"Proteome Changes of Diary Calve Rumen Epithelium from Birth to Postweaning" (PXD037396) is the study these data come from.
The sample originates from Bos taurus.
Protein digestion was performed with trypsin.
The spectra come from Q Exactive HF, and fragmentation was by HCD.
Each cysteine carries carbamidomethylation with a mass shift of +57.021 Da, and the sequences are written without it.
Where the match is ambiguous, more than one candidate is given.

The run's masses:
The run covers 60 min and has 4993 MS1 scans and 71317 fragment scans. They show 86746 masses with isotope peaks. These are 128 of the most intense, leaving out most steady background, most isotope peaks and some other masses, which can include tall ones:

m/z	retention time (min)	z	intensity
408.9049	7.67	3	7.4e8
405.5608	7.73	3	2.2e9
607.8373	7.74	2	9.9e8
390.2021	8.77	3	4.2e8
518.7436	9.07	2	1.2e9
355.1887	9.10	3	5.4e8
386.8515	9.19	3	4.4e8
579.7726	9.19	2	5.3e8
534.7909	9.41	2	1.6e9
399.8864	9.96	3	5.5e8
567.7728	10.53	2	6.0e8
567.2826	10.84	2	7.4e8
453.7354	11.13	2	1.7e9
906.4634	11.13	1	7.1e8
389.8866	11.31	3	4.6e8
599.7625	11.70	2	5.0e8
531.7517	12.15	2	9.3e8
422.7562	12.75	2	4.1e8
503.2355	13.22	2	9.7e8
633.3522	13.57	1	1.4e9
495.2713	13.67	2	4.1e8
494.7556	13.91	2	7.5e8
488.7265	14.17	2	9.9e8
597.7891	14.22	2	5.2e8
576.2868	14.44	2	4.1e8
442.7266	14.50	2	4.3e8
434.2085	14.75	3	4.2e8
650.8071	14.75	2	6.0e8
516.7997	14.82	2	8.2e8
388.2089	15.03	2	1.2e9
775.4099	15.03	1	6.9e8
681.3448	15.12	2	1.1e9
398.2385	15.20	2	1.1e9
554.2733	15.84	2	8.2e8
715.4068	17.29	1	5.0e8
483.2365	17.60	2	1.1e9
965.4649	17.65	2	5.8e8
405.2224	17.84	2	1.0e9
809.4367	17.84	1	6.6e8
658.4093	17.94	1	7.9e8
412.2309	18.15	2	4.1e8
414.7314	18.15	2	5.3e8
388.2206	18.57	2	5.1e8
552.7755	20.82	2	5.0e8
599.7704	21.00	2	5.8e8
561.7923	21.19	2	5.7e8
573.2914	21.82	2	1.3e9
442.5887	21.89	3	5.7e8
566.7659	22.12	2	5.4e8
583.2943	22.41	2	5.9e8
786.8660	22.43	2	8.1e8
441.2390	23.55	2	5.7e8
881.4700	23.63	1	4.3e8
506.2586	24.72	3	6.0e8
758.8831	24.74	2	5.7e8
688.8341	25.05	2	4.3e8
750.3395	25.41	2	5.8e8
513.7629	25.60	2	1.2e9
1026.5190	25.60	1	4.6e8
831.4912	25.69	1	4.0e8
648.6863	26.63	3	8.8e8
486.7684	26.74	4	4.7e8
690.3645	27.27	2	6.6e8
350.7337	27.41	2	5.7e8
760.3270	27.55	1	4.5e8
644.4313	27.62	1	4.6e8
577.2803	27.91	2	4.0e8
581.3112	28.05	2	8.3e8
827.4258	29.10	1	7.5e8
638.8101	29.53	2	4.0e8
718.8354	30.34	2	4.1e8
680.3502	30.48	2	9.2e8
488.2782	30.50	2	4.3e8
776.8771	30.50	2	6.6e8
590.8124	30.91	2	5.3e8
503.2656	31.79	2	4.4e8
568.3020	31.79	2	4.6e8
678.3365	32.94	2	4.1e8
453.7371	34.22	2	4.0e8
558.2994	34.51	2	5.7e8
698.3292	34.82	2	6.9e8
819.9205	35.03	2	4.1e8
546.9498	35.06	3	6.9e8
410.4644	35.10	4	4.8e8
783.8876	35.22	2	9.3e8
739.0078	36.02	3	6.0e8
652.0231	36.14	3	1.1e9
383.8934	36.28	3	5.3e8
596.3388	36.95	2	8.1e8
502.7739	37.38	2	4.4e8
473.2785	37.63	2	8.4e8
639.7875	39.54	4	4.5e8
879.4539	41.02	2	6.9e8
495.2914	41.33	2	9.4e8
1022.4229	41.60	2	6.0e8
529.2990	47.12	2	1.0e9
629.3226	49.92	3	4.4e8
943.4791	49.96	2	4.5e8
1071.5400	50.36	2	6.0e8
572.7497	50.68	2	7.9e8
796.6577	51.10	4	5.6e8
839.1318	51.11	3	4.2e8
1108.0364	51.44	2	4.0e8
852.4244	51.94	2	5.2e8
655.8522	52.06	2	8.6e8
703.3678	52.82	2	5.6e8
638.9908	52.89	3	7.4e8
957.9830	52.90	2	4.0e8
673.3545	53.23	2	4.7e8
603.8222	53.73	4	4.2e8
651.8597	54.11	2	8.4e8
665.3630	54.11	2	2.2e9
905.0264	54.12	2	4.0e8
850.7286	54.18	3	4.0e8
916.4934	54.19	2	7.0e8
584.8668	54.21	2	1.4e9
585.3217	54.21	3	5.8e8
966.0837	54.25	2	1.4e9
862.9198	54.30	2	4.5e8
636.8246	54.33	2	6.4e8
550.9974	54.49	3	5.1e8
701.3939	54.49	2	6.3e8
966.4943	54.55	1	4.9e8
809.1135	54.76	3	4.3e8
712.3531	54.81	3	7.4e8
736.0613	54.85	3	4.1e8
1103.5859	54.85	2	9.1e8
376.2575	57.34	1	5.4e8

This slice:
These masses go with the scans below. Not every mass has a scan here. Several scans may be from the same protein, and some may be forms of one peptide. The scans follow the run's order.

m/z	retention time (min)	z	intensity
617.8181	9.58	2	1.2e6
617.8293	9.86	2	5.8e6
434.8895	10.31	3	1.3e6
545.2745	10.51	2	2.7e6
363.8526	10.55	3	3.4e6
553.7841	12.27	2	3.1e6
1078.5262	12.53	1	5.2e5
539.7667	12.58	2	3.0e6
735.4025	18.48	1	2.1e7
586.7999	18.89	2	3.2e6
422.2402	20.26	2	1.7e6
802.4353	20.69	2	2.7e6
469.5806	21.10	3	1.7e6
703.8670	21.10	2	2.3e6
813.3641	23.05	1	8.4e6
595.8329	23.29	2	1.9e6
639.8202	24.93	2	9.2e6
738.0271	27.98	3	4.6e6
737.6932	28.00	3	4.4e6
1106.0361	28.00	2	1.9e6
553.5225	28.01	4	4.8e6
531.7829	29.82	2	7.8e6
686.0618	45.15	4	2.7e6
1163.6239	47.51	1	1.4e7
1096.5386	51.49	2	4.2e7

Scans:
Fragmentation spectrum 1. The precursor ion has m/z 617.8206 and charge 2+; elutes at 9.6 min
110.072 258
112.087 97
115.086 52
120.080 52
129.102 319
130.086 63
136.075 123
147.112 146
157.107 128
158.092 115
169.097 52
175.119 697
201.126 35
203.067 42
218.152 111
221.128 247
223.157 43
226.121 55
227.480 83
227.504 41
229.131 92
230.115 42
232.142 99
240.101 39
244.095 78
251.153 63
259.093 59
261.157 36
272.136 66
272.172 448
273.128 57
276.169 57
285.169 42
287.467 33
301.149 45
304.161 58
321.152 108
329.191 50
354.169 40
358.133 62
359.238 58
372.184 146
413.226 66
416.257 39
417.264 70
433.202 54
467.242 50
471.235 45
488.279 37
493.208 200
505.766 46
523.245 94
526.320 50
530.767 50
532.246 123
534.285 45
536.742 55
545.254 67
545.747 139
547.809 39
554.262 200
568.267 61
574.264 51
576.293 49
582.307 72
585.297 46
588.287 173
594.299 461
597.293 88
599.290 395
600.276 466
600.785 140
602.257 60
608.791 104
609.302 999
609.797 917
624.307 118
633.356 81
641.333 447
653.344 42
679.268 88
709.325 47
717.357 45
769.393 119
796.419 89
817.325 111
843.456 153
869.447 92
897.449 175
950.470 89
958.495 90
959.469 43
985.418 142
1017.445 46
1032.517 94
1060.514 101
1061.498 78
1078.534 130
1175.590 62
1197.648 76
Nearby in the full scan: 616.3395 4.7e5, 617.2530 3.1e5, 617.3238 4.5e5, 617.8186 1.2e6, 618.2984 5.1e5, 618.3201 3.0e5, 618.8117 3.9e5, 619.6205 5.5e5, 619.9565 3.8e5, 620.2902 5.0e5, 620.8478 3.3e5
Matched peaks: y1 +R at 175.119 | y4 +QQY at 594.299 | y5 +D at 709.325 | y7 +QL at 950.470 | y8 +Q at 1078.534 | b2 +RQ at 285.169 | b3 +Q at 413.226 | b5 +LD at 641.333 | b6 +Q at 769.393 | b7 +Q at 897.449 | b8 +Y at 1060.514 | b8^2+ at 530.767 | y1-H2O at 157.107 | y1-NH3 at 158.092 | y2-NH3 at 321.152 | y4-H2O at 576.293 | y8-NH3 at 1061.498 | b5-NH3 at 624.307 | a8 at 1032.517 | p-NH3^2+ at 609.302 | immonium R-NH3 at 112.087 | immonium Y at 136.075
What it could be:
- RQQLDQQYR - confident, 99%

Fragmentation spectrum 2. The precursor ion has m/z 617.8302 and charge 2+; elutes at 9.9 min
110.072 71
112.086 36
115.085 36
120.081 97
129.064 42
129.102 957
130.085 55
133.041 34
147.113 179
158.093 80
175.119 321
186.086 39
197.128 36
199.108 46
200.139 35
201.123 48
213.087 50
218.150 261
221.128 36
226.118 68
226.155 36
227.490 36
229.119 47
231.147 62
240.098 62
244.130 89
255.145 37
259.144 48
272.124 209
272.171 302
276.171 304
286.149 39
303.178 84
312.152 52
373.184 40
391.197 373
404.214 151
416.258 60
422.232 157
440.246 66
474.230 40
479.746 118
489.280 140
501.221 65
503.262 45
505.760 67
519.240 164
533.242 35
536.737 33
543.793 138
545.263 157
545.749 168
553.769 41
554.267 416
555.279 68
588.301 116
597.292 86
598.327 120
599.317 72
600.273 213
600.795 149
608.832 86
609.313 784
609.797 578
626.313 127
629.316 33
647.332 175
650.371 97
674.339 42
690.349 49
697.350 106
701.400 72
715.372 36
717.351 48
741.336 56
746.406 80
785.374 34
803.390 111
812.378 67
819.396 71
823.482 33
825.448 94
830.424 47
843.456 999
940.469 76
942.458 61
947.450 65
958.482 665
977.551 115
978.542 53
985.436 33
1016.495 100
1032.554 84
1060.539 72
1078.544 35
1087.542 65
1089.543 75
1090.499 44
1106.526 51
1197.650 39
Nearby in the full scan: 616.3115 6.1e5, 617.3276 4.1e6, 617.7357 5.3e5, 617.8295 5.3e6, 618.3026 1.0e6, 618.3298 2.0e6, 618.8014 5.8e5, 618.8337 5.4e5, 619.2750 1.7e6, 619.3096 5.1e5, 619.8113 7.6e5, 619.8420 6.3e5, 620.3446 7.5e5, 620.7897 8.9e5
Matched peaks: y1 +R at 175.119 | y3 +QL at 416.258 | y5 +EE at 674.339 | y6 +E at 803.390 | b2 +KF at 276.171 | b5 +REE at 690.349 | b6 +E at 819.396 | b7 +Q at 947.450 | b7^2+ at 474.230 | b8 +L at 1060.539 | y1-NH3 at 158.093 | y6-H2O at 785.374 | y7-NH3 at 942.458 | y8-NH3 at 1089.543 | y8-NH3^2+ at 545.263 | b2-NH3 at 259.144 | p-H2O^2+ at 608.832 | p-NH3^2+ at 609.313 | immonium R-NH3 at 112.086 | immonium F at 120.081
What it could be:
- KFREEEQLR - fairly confident, 95%
Likely also present: FKDPVKDGEAK/2 at m/z 617.33, with y1 at 147.113 | y2 at 218.150 | b3 at 391.197 | y4 at 404.214 | y5 at 519.240 | y6 at 647.332 | y7 at 746.406 | y8 at 843.456 | y9 at 958.482 | b9 at 1016.495 | b10 at 1087.542

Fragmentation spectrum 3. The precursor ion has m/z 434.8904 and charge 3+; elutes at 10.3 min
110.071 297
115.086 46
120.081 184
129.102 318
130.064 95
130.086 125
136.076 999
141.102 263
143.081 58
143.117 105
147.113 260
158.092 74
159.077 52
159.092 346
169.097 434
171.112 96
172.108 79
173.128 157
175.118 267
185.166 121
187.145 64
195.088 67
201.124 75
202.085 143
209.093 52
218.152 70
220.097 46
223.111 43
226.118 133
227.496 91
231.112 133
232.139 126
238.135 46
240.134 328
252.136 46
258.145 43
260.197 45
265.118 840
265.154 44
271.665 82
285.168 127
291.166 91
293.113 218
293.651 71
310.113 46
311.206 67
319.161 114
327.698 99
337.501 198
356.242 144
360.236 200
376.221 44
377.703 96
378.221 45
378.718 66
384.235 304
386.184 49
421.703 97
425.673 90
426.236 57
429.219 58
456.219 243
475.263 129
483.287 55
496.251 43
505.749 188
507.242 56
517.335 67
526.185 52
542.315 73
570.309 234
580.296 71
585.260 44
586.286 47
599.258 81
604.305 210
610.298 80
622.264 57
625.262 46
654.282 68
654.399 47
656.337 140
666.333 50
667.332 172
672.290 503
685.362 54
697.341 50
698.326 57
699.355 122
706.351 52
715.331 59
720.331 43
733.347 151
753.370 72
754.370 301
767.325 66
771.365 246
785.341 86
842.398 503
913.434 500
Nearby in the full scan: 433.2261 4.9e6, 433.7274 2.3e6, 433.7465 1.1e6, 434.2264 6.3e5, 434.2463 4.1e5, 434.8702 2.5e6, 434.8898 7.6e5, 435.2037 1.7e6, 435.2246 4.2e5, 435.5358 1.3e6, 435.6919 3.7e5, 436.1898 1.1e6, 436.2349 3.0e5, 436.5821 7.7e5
Matched peaks: y1 +R at 175.118 | y2 +G at 232.139 | y3 +K at 360.236 | y4 +D at 475.263 | y4^2+ at 238.135 | y5 +E at 604.305 | y6 +E at 733.347 | b2 +RQ at 285.168 | b3 +V at 384.235 | b4 +W at 570.309 | b5 +E at 699.355 | y1-NH3 at 158.092 | y3-NH3^2+ at 172.108 | y5-H2O at 586.286 | y5-H2O^2+ at 293.651 | y6-H2O at 715.331 | a3 at 356.242 | p-NH3^3+ at 429.219 | immonium W at 159.092
What it could be:
- RQVWEEDKGR - confident, 99%
Likely also present: YEPAAVSEHGDK/3 at m/z 434.87, with y1 at 147.113 | b2 at 293.113 | y3 at 319.161 | y4 at 456.219 | y5 at 585.260 | y6 at 672.290 | y7 at 771.365 | y8 at 842.398 | y9 at 913.434

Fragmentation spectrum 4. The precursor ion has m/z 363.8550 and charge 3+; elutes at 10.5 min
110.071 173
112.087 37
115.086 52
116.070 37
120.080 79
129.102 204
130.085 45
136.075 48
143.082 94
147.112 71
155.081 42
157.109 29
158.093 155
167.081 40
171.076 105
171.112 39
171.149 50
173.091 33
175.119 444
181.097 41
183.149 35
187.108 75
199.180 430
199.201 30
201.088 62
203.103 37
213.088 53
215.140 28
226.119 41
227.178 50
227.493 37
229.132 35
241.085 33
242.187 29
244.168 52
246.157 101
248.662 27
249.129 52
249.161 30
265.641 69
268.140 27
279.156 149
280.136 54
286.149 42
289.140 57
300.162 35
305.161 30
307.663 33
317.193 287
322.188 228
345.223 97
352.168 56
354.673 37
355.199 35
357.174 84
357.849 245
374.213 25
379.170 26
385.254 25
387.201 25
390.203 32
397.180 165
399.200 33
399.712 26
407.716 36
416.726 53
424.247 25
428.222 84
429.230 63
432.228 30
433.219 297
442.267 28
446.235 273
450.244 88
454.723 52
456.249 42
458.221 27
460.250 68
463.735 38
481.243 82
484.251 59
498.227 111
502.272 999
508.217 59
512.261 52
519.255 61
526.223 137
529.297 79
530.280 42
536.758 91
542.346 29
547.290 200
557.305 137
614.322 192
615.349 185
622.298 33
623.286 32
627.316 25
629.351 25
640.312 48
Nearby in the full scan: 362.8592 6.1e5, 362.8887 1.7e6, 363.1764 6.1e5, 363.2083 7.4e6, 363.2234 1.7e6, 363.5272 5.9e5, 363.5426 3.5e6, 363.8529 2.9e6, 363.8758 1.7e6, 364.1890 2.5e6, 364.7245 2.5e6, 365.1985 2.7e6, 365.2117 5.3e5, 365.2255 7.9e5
Matched peaks: y1 +R at 175.119 | y2 +F at 322.188 | y3 +Q at 450.244 | y4 +P at 547.290 | y5^3+ +E at 226.119 | y6^2+ +R at 416.726 | y7^2+ +E at 481.243 | b5 at 640.312 | b7^2+ +QF at 458.221 | y1-H2O at 157.109 | y1-NH3 at 158.093 | y2-NH3 at 305.161 | y3-NH3 at 433.219 | y4-NH3 at 530.280 | y4-NH3^2+ at 265.641 | y6-H2O^2+ at 407.716 | b2-NH3 at 241.085 | b3-NH3 at 397.180 | b4-NH3 at 526.223 | b5-H2O at 622.298 | b5-NH3 at 623.286 | p-H2O^3+ at 357.849 | immonium R-NH3 at 112.087 | immonium F at 120.080
What it could be:
- QEREPQFR - confident, 99%

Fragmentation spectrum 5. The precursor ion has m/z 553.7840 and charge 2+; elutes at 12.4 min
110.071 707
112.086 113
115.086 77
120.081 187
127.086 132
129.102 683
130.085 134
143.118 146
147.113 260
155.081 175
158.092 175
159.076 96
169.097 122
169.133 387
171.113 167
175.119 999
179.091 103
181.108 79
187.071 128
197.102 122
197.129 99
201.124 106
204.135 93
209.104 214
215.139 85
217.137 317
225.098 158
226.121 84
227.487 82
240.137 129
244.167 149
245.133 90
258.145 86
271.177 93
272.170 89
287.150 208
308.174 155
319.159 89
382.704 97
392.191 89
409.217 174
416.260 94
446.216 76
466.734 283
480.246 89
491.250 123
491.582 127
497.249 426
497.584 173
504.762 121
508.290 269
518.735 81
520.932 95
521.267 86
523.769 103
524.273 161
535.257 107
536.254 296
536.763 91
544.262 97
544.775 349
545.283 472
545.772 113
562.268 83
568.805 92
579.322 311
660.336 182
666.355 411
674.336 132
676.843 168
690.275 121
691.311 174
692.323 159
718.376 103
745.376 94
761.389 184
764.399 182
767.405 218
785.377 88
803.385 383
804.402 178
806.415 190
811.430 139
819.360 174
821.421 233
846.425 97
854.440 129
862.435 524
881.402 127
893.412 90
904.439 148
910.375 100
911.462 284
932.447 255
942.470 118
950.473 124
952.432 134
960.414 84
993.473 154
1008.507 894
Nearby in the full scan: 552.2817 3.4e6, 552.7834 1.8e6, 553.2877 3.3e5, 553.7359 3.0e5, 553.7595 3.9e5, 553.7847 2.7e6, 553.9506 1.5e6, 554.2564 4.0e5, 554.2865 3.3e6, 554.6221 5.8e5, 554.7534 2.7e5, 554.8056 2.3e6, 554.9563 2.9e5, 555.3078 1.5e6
Against scan 2, the neutral mass is about 128.09 Da lighter. Recurring here: scan 2's y1, y3, y5 and y6. Shifted by that mass: scan 2's b5 to 562.268 (b4 here), b6 to 691.311 (b5 here), b7 to 819.360 (b6 here), b8 to 932.447 (b7 here).
Matched peaks: y1 +R at 175.119 | y3 +QL at 416.260 | y5 +EE at 674.336 | y6 +E at 803.385 | y7^2+ +R at 480.246 | b4 at 562.268 | b5 +E at 691.311 | b6 +Q at 819.360 | b7 +L at 932.447 | b7^2+ at 466.734 | y1-NH3 at 158.092 | y2-NH3 at 271.177 | y6-H2O at 785.377 | y7-NH3 at 942.470 | b2-NH3 at 287.150 | b4-H2O at 544.262 | p-H2O^2+ at 544.775 | immonium R-NH3 at 112.086 | immonium F at 120.081
What it could be:
- FREEEQLR - confident, 99%
Likely also present: VAHSEKPGSTSAVSFR/3 at m/z 553.95, with b2 at 171.113 | b3 at 308.174 | y3 at 409.217 | y4 at 508.290 | y5 at 579.322 | y6 at 666.355 | y7 at 767.405 | b8 at 806.415 | y8 at 854.440 | y9 at 911.462 | y10 at 1008.507

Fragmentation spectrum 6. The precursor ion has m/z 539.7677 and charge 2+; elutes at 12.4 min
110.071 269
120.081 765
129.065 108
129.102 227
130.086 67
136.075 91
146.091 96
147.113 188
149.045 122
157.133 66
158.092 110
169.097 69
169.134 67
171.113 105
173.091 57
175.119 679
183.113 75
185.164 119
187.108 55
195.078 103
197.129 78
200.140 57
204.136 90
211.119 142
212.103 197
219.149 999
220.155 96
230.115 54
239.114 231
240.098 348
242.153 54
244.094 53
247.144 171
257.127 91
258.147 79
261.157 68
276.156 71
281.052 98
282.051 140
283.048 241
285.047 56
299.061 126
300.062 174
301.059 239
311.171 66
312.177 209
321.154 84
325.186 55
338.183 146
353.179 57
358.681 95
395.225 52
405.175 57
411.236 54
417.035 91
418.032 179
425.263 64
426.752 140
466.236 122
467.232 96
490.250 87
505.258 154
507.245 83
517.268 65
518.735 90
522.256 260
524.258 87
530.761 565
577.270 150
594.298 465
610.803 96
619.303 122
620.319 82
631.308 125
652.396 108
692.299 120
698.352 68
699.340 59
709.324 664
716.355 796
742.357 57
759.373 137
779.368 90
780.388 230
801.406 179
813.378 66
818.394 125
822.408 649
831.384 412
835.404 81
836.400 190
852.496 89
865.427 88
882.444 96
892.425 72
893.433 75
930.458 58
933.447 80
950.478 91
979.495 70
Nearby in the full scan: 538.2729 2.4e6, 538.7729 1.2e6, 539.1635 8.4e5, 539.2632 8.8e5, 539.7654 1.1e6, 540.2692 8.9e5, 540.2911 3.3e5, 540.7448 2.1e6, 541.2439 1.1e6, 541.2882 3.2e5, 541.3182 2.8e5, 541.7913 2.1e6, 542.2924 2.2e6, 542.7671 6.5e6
Compared with scan 1, this peptide measures about 156.11 Da lighter. Recurring here: scan 1's y1, y4, y5 and y7. Shifted by that mass: that scan's b3 to 257.127 (b2 here).
Matched peaks: y1 +R at 175.119 | y2 +Y at 338.183 | y3 +Q at 466.236 | y4 +Q at 594.298 | y5 +D at 709.324 | y6 +L at 822.408 | y7 +Q at 950.478 | b2 +QQ at 257.127 | y1-NH3 at 158.092 | y2-NH3 at 321.154 | y4-NH3 at 577.270 | y5-NH3 at 692.299 | y7-NH3 at 933.447 | b2-H2O at 239.114 | b2-NH3 at 240.098 | b3-NH3 at 353.179 | b4-H2O at 467.232 | p-H2O^2+ at 530.761 | immonium Y at 136.075
What it could be:
- QQLDQQYR - confident, 99%

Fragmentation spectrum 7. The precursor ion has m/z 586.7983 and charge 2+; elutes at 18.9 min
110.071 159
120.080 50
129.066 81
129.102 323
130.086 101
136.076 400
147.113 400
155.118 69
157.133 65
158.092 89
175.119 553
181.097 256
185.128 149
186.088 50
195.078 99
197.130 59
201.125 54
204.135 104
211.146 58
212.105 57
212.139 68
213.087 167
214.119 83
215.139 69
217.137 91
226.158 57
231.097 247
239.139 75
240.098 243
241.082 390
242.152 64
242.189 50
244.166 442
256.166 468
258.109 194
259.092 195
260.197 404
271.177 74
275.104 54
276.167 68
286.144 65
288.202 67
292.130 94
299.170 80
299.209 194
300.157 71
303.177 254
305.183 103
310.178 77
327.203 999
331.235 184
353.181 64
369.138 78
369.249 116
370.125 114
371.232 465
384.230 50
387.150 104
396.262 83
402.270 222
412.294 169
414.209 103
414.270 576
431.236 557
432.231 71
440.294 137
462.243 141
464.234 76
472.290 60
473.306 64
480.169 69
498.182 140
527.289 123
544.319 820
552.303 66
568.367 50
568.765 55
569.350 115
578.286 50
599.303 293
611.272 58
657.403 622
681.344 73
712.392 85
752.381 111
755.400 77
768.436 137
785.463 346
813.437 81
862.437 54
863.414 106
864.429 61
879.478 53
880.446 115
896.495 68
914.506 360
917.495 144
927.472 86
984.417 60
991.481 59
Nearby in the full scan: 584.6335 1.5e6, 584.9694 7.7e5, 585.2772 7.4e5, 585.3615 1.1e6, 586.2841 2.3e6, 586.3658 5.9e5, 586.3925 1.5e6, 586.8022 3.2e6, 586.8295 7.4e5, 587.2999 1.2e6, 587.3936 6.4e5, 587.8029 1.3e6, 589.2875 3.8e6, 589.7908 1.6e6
Matched peaks: y1 +R at 175.119 | y2 +Q at 303.177 | y3 +Q at 431.236 | y4 +L at 544.319 | y5 +L at 657.403 | y6 +Q at 785.463 | y7 +E at 914.506 | b2 +EE at 259.092 | y1-NH3 at 158.092 | y3-NH3 at 414.209 | y4-NH3 at 527.289 | y6-NH3 at 768.436 | y7-H2O at 896.495 | b2-H2O at 241.082 | b3-H2O at 370.125 | b4-H2O at 498.182 | b5-H2O at 611.272 | a2 at 231.097 | p-NH3^2+ at 578.286 | internal-EEQ-H2O at 369.138 | internal-EEQ at 387.150
What it could be:
- EEEQLLQQR - confident, 99%

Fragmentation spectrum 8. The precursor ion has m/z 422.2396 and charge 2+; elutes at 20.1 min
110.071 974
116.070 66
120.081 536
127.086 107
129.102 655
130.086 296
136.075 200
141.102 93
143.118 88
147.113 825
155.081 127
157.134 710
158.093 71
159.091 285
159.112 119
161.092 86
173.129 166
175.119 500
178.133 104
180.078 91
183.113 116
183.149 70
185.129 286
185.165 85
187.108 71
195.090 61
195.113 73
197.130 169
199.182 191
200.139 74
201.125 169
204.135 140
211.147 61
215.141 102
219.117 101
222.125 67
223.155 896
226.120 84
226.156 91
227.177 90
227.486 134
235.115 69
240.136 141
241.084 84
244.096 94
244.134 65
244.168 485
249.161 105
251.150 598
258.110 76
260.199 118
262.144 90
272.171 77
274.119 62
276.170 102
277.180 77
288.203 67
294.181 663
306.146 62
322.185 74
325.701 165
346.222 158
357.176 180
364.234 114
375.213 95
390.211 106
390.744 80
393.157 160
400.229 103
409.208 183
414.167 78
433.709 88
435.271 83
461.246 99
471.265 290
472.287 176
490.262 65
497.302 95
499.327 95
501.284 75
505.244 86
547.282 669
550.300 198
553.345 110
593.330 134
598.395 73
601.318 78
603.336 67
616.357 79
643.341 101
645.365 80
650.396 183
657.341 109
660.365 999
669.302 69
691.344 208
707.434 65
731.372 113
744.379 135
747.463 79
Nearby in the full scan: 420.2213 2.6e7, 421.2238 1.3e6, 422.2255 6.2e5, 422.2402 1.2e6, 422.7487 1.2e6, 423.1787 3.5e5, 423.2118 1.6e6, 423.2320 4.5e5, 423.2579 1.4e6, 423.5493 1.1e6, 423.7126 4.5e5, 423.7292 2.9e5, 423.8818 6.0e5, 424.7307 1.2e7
Matched peaks: y1 +K at 147.113 | y2 +F at 294.181 | y5 +LGE at 593.330 | b2 +HI at 251.150 | b3 +L at 364.234 | b5 +GE at 550.300 | y1-H2O at 129.102 | y1-NH3 at 130.086 | y2-H2O at 276.170 | b3-H2O at 346.222 | a2 at 223.155 | immonium H at 110.071 | immonium F at 120.081
What it could be:
- HILGEFK - fairly confident, 90%

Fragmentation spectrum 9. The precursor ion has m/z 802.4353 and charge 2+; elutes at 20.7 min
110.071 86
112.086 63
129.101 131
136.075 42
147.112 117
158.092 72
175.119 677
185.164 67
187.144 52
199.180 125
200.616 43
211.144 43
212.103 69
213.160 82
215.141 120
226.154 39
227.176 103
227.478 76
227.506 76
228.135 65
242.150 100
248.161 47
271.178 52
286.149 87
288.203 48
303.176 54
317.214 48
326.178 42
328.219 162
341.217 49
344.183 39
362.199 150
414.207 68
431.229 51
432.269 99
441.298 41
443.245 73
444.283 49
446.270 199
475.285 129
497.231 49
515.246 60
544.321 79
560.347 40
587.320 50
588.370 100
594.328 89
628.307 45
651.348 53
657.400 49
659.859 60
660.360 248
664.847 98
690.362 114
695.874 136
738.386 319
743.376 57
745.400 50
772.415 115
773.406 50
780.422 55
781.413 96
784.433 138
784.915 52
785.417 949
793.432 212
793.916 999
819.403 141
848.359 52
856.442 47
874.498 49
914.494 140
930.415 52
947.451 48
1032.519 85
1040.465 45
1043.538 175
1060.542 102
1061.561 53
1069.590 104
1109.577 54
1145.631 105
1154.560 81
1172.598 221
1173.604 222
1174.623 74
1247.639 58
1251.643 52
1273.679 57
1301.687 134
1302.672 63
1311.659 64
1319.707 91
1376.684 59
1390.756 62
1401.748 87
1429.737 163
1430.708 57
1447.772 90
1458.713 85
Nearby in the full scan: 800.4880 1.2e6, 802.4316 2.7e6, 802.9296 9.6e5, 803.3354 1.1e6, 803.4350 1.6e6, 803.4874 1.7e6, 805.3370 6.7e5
Relative to scan 7, the neutral mass is about 431.27 Da heavier. Shared peaks include that scan's y1, y2, y3, y4, y5 and y7. Moved by the same mass: scan 7's b2 to 690.362 (b5 here).
Matched peaks: y1 +R at 175.119 | y2 +Q at 303.176 | y3 +Q at 431.229 | y4 +L at 544.321 | y5 +L at 657.400 | y7 +EQ at 914.494 | y8 +E at 1043.538 | y9 +E at 1172.598 | y10^2+ +R at 664.847 | y11^2+ +F at 738.386 | b3 +KFR at 432.269 | b5 +EE at 690.362 | b6 +E at 819.403 | b7 +Q at 947.451 | b8 +L at 1060.542 | b9 +L at 1173.604 | b9^2+ at 587.320 | b10 +Q at 1301.687 | b10^2+ at 651.348 | b11 +Q at 1429.737 | y1-NH3 at 158.092 | y2-NH3 at 286.149 | y3-NH3 at 414.207 | y9-H2O at 1154.560 | y10-NH3 at 1311.659 | y11-NH3 at 1458.713 | b7-NH3 at 930.415 | a9 at 1145.631 | a10 at 1273.679 | a11 at 1401.748 | p-H2O^2+ at 793.432 | p-NH3^2+ at 793.916 | internal-LL-CO at 199.180 | internal-LL at 227.176 | internal-QL at 242.150 | immonium R-NH3 at 112.086
What it could be:
- KFREEEQLLQQR - confident, 99%

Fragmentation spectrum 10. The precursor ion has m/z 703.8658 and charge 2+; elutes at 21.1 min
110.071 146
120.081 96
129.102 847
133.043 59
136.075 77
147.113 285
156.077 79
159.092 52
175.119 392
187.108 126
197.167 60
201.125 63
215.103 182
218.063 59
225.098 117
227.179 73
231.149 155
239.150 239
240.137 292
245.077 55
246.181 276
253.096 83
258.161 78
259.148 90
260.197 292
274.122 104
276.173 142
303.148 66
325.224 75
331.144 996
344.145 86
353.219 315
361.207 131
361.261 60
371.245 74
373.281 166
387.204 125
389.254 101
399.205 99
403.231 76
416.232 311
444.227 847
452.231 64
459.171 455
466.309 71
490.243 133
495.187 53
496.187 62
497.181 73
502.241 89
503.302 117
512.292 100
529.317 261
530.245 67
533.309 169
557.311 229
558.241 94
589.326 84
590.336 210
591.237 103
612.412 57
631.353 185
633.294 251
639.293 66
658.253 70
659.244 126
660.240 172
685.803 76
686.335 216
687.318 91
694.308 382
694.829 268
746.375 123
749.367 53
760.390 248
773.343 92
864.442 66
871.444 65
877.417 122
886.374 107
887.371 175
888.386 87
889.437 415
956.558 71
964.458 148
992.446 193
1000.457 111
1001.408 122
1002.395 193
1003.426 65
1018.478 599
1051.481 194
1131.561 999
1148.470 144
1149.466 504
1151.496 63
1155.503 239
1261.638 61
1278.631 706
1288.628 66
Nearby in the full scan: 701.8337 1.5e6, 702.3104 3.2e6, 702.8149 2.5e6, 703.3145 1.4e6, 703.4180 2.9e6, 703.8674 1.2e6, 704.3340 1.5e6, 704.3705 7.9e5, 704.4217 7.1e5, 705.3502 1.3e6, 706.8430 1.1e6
Matched peaks: y1 +R at 175.119 | y5 at 631.353 | y6 +E at 760.390 | y7 +E at 889.437 | y8 +E at 1018.478 | y9 +L at 1131.561 | y10 +F at 1278.631 | b2 +KF at 276.173 | b3 +L at 389.254 | b2-H2O at 258.161 | b3-H2O at 371.245 | a3 at 361.261 | immonium F at 120.081
What it could be:
- KFLEEEQSLQR - confident, 99%
Likely also present: LDQSSMLGEQGSR/2 at m/z 704.33, with y6 at 633.294 | y7 at 746.375 | y8 at 877.417 | y10 at 1051.481

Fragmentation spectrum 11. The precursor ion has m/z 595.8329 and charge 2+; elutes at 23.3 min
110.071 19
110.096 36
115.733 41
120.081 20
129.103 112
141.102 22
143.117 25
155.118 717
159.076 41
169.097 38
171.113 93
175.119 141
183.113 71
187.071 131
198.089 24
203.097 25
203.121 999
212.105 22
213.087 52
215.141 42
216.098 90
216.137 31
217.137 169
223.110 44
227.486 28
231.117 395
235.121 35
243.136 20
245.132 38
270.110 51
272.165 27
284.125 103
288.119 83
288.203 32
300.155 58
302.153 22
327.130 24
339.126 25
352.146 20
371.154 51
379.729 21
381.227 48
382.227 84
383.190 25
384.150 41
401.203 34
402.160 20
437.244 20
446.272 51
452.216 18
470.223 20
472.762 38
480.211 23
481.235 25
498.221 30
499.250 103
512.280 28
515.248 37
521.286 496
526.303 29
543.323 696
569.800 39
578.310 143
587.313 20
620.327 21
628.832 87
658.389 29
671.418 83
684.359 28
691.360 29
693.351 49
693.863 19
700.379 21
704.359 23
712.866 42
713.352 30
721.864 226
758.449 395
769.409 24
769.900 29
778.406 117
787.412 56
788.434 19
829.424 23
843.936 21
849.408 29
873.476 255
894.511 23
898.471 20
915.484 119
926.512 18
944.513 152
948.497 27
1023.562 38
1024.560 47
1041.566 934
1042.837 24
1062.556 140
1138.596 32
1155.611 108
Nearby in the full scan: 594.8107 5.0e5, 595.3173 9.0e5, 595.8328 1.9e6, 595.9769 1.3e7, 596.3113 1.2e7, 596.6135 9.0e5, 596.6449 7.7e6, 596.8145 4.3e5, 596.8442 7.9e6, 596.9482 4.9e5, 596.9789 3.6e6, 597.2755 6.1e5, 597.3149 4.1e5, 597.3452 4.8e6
Matched peaks: y1 +R at 175.119 | y2 +L at 288.203 | y5 +EQL at 658.389 | y7 +QE at 915.484 | y8 +F at 1062.556 | y7-NH3 at 898.471 | p-NH3^2+ at 587.313 | immonium F at 120.081
What it could be:
- KFQEEQLLR - fairly confident, 90%
Likely also present: VMLGETNPADSKPGTIR/3 at m/z 595.98, with b2 at 231.117 | y4 at 446.272 | y5 at 543.323 | y6 at 671.418 | y7 at 758.449 | y8 at 873.476 | y9 at 944.513 | y10 at 1041.566 | y11 at 1155.611

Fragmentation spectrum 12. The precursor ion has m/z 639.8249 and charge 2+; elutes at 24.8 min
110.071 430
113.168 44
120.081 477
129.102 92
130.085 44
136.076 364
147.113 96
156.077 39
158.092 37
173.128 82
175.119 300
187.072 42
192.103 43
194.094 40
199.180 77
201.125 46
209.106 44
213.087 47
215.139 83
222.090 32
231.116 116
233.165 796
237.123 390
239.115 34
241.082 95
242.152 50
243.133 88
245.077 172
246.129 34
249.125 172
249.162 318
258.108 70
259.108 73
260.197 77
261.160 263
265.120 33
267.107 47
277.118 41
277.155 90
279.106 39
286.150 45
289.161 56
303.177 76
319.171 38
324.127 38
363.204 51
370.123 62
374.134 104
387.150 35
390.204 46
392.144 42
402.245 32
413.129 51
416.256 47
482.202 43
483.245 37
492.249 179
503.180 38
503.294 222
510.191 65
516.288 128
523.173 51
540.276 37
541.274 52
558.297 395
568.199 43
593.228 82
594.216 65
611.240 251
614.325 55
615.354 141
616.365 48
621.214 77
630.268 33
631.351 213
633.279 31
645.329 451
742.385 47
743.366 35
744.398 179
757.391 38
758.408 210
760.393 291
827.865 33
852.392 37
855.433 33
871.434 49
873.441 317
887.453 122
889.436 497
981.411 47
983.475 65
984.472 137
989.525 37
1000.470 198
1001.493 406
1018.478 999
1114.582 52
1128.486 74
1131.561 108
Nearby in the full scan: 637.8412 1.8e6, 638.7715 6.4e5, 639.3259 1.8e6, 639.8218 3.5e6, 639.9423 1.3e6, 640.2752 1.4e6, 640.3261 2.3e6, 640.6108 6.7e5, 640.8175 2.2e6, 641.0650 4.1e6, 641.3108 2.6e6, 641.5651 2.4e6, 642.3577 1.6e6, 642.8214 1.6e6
Compared with scan 10, this peptide measures about 128.08 Da lighter. The peaks in common include scan 10's y1, y5, y6, y7, y8 and y9.
Matched peaks: y1 +R at 175.119 | y2 +Q at 303.177 | y3 +L at 416.256 | y4 +S at 503.294 | y5 +Q at 631.351 | y6 +E at 760.393 | y7 +E at 889.436 | y8 +E at 1018.478 | y9 +L at 1131.561 | b2 +FL at 261.160 | b3 +E at 390.204 | y1-NH3 at 158.092 | y2-NH3 at 286.150 | y5-NH3 at 614.325 | y6-H2O at 742.385 | y6-NH3 at 743.366 | y8-H2O at 1000.470 | a2 at 233.165 | internal-EEQ at 387.150 | immonium F at 120.081
What it could be:
- FLEEEQSLQR - fairly confident, 90%
Likely also present: EFDELSPSAQR/2 at m/z 639.80, with b2 at 277.118 | b3 at 392.144 | y5 at 558.297 | y6 at 645.329 | y8 at 887.453

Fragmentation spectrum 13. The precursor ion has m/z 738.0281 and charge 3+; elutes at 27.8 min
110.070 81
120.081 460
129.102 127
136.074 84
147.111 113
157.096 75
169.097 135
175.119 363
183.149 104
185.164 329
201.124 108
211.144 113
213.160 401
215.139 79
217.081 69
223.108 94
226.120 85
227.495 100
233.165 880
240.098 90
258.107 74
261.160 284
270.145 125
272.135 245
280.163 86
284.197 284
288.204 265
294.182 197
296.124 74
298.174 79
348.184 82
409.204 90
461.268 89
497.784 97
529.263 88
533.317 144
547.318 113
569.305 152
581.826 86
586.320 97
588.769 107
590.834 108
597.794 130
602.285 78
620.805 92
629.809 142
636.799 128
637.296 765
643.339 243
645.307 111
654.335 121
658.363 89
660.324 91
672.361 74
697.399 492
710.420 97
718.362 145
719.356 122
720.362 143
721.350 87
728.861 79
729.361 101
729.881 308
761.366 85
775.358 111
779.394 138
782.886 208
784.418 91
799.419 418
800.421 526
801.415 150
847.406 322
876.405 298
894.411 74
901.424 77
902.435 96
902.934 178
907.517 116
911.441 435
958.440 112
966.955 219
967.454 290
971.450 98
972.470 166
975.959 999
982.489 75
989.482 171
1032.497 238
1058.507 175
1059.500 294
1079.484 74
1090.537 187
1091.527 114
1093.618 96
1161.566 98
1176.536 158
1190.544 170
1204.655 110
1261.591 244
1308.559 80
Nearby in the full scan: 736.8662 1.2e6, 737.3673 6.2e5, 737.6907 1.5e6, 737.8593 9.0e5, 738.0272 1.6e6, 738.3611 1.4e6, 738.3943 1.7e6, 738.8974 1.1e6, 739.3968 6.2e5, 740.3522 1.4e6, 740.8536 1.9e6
Matched peaks: y1 +R at 175.119 | y2 +L at 288.204 | y5 +PEE at 643.339 | y7 +EE at 901.424 | y8^2+ +R at 529.263 | y9^2+ +H at 597.794 | y10^2+ +L at 654.335 | y11^2+ +Q at 718.362 | y12^2+ +E at 782.886 | y13^2+ +E at 847.406 | y14^2+ +Q at 911.441 | y15^2+ +E at 975.959 | y16^2+ +L at 1032.497 | b2 +FL at 261.160 | y14-H2O^2+ at 902.435 | y14-NH3^2+ at 902.934 | y15-H2O^2+ at 966.955 | y15-NH3^2+ at 967.454 | a2 at 233.165 | immonium H at 110.070 | immonium F at 120.081
What it could be:
- FLEQEEQLHREEPEELR selected as M+1 - confident, 99%

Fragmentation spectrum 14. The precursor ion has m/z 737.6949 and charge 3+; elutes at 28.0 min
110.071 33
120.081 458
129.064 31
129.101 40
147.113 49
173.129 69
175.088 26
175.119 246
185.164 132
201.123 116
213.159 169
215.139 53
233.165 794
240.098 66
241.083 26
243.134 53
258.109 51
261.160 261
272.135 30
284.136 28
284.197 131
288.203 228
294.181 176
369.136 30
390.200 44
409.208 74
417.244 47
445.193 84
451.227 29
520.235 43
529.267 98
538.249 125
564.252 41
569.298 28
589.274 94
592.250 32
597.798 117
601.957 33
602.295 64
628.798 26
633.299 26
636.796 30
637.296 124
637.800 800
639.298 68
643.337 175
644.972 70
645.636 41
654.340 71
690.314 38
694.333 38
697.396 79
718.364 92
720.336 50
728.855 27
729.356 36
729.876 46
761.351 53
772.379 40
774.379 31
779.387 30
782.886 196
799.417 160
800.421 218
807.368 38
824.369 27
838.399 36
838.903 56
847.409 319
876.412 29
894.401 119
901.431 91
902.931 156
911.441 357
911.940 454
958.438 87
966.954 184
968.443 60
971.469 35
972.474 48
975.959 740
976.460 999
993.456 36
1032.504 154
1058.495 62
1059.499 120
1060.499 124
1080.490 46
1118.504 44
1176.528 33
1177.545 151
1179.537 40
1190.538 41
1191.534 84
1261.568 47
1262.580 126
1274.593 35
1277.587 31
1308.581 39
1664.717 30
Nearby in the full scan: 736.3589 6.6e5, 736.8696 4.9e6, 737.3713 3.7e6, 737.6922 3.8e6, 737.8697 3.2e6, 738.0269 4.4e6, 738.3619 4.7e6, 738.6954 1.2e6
Matched peaks: y1 +R at 175.119 | y2 +L at 288.203 | y3 +E at 417.244 | y5 +PE at 643.337 | y6 +E at 772.379 | y7 +E at 901.431 | y8^2+ +R at 529.267 | y9^2+ +H at 597.798 | y10^2+ +L at 654.340 | y11^2+ +Q at 718.364 | y12^2+ +E at 782.886 | y13^2+ +E at 847.409 | y14^2+ +Q at 911.441 | y15^2+ +E at 975.959 | y16^2+ +L at 1032.504 | b2 +FL at 261.160 | b3 +E at 390.200 | b11^2+ at 720.336 | y9-NH3 at 1177.545 | y9-NH3^2+ at 589.274 | y12-NH3^2+ at 774.379 | y13-H2O^2+ at 838.399 | y13-NH3^2+ at 838.903 | y14-NH3^2+ at 902.931 | y15-H2O^2+ at 966.954 | a2 at 233.165 | internal-LE-CO at 215.139 | internal-EQ-H2O at 240.098 | internal-LE at 243.134 | internal-EQ at 258.109 | immonium H at 110.071 | immonium F at 120.081 | y14^2+ 13C at 911.940 | y15^2+ 13C at 976.460
What it could be:
- FLEQEEQLHREEPEELR - confident, 99%
Likely also present: VLAMSGDPNYLHR/2 at m/z 736.87, with b2 at 213.159 | b3 at 284.197 | y6 at 799.417 | y8 at 971.469 | y9 at 1058.495

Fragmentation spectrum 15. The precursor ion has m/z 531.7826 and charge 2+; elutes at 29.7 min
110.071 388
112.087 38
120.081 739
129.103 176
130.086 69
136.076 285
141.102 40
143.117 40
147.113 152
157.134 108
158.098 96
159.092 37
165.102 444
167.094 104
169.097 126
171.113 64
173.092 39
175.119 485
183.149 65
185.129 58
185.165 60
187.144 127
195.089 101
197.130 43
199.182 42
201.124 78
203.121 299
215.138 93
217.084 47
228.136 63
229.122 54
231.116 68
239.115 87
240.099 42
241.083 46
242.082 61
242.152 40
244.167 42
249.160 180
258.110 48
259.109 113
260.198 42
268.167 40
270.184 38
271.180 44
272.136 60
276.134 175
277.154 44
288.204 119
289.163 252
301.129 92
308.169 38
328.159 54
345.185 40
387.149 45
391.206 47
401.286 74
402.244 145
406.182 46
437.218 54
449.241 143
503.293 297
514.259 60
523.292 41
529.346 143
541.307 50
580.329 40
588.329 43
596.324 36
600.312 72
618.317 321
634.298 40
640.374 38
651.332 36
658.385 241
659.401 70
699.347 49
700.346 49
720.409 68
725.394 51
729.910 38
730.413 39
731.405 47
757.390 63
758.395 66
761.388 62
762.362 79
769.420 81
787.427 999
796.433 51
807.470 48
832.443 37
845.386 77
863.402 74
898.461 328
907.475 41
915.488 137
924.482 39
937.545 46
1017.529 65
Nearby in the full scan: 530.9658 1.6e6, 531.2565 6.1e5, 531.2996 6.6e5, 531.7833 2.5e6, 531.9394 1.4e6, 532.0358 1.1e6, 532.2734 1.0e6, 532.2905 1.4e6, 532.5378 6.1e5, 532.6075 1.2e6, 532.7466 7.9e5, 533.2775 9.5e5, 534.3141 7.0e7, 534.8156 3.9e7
Relative to scan 11, this peptide measures about 128.10 Da lighter. The peaks in common include scan 11's y1, y2, y5 and y7.
Matched peaks: y1 +R at 175.119 | y2 +L at 288.204 | y3 +L at 401.286 | y4 +Q at 529.346 | y5 +E at 658.385 | y6 +E at 787.427 | y7 +Q at 915.488 | b2 +FQ at 276.134 | y5-H2O at 640.374 | y6-H2O at 769.420 | y7-NH3 at 898.461 | y7-H2O^2+ at 449.241 | b2-NH3 at 259.109 | internal-QEE at 387.149 | immonium R-NH3 at 112.087 | immonium F at 120.081
What it could be:
- FQEEQLLR - confident, 99%

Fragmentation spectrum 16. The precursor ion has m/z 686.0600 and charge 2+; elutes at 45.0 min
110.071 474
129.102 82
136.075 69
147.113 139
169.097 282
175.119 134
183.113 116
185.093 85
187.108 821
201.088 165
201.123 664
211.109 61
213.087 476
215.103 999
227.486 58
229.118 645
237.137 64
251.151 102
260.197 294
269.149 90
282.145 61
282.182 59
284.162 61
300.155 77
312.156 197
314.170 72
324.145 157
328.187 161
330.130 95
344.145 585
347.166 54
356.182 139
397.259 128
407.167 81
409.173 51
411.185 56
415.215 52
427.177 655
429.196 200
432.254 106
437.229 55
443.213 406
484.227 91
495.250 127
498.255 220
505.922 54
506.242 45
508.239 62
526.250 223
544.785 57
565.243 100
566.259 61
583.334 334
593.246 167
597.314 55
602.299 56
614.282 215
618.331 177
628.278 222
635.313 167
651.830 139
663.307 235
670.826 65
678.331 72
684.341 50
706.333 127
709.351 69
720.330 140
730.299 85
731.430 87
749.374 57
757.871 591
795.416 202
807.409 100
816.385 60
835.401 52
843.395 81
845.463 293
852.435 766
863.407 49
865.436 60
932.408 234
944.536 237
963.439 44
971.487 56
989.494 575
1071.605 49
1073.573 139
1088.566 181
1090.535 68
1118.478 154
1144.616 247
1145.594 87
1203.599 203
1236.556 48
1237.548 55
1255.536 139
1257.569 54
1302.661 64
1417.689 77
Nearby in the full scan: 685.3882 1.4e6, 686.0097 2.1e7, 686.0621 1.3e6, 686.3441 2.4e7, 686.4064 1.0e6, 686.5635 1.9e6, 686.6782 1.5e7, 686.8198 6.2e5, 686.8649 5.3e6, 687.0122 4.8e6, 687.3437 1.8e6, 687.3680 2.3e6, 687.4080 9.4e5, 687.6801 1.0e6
Matched peaks: -
What it could be: no reliable match

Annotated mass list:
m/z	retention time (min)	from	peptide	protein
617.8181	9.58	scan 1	RQQLDQQYR	TCHH
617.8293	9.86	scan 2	KFREEEQLR	TCHH
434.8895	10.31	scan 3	RQVWEEDKGR	TCHH
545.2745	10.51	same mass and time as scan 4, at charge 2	QEREPQFR	TCHH
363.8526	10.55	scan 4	QEREPQFR	TCHH
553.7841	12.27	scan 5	FREEEQLR	TCHH
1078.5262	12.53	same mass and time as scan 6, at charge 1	QQLDQQYR	TCHH
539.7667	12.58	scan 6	QQLDQQYR	TCHH
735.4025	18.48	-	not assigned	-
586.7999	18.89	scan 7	EEEQLLQQR	TCHH
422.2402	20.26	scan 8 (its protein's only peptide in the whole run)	HILGEFK	UBASH3A (rests on one peptide)
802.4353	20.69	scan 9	KFREEEQLLQQR	TCHH
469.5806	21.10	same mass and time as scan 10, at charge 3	KFLEEEQSLQR	TCHH
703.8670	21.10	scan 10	KFLEEEQSLQR	TCHH
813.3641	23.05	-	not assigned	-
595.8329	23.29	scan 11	KFQEEQLLR	TCHH
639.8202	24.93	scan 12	FLEEEQSLQR	TCHH
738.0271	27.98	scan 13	FLEQEEQLHREEPEELR selected as M+1	TCHH
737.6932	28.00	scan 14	FLEQEEQLHREEPEELR	TCHH
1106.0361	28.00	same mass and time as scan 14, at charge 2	FLEQEEQLHREEPEELR	TCHH
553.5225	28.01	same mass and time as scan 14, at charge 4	FLEQEEQLHREEPEELR	TCHH
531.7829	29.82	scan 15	FQEEQLLR	TCHH
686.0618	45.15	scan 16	not assigned	-
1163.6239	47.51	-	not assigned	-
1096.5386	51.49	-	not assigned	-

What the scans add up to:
- Scans 1, 2, 3, 4, 5, 6, 7, 9, 10, 11, 12, 13, 14 and 15: 13 peptides of Trichohyalin (TCHH, A0A3Q1LZM5). These scans cover residues 1007-1018, 1024-1031, 1211-1219, 1259-1269, 1285-1301, 1303-1311, 1343-1351 and 1371-1380 of its 1414 residues.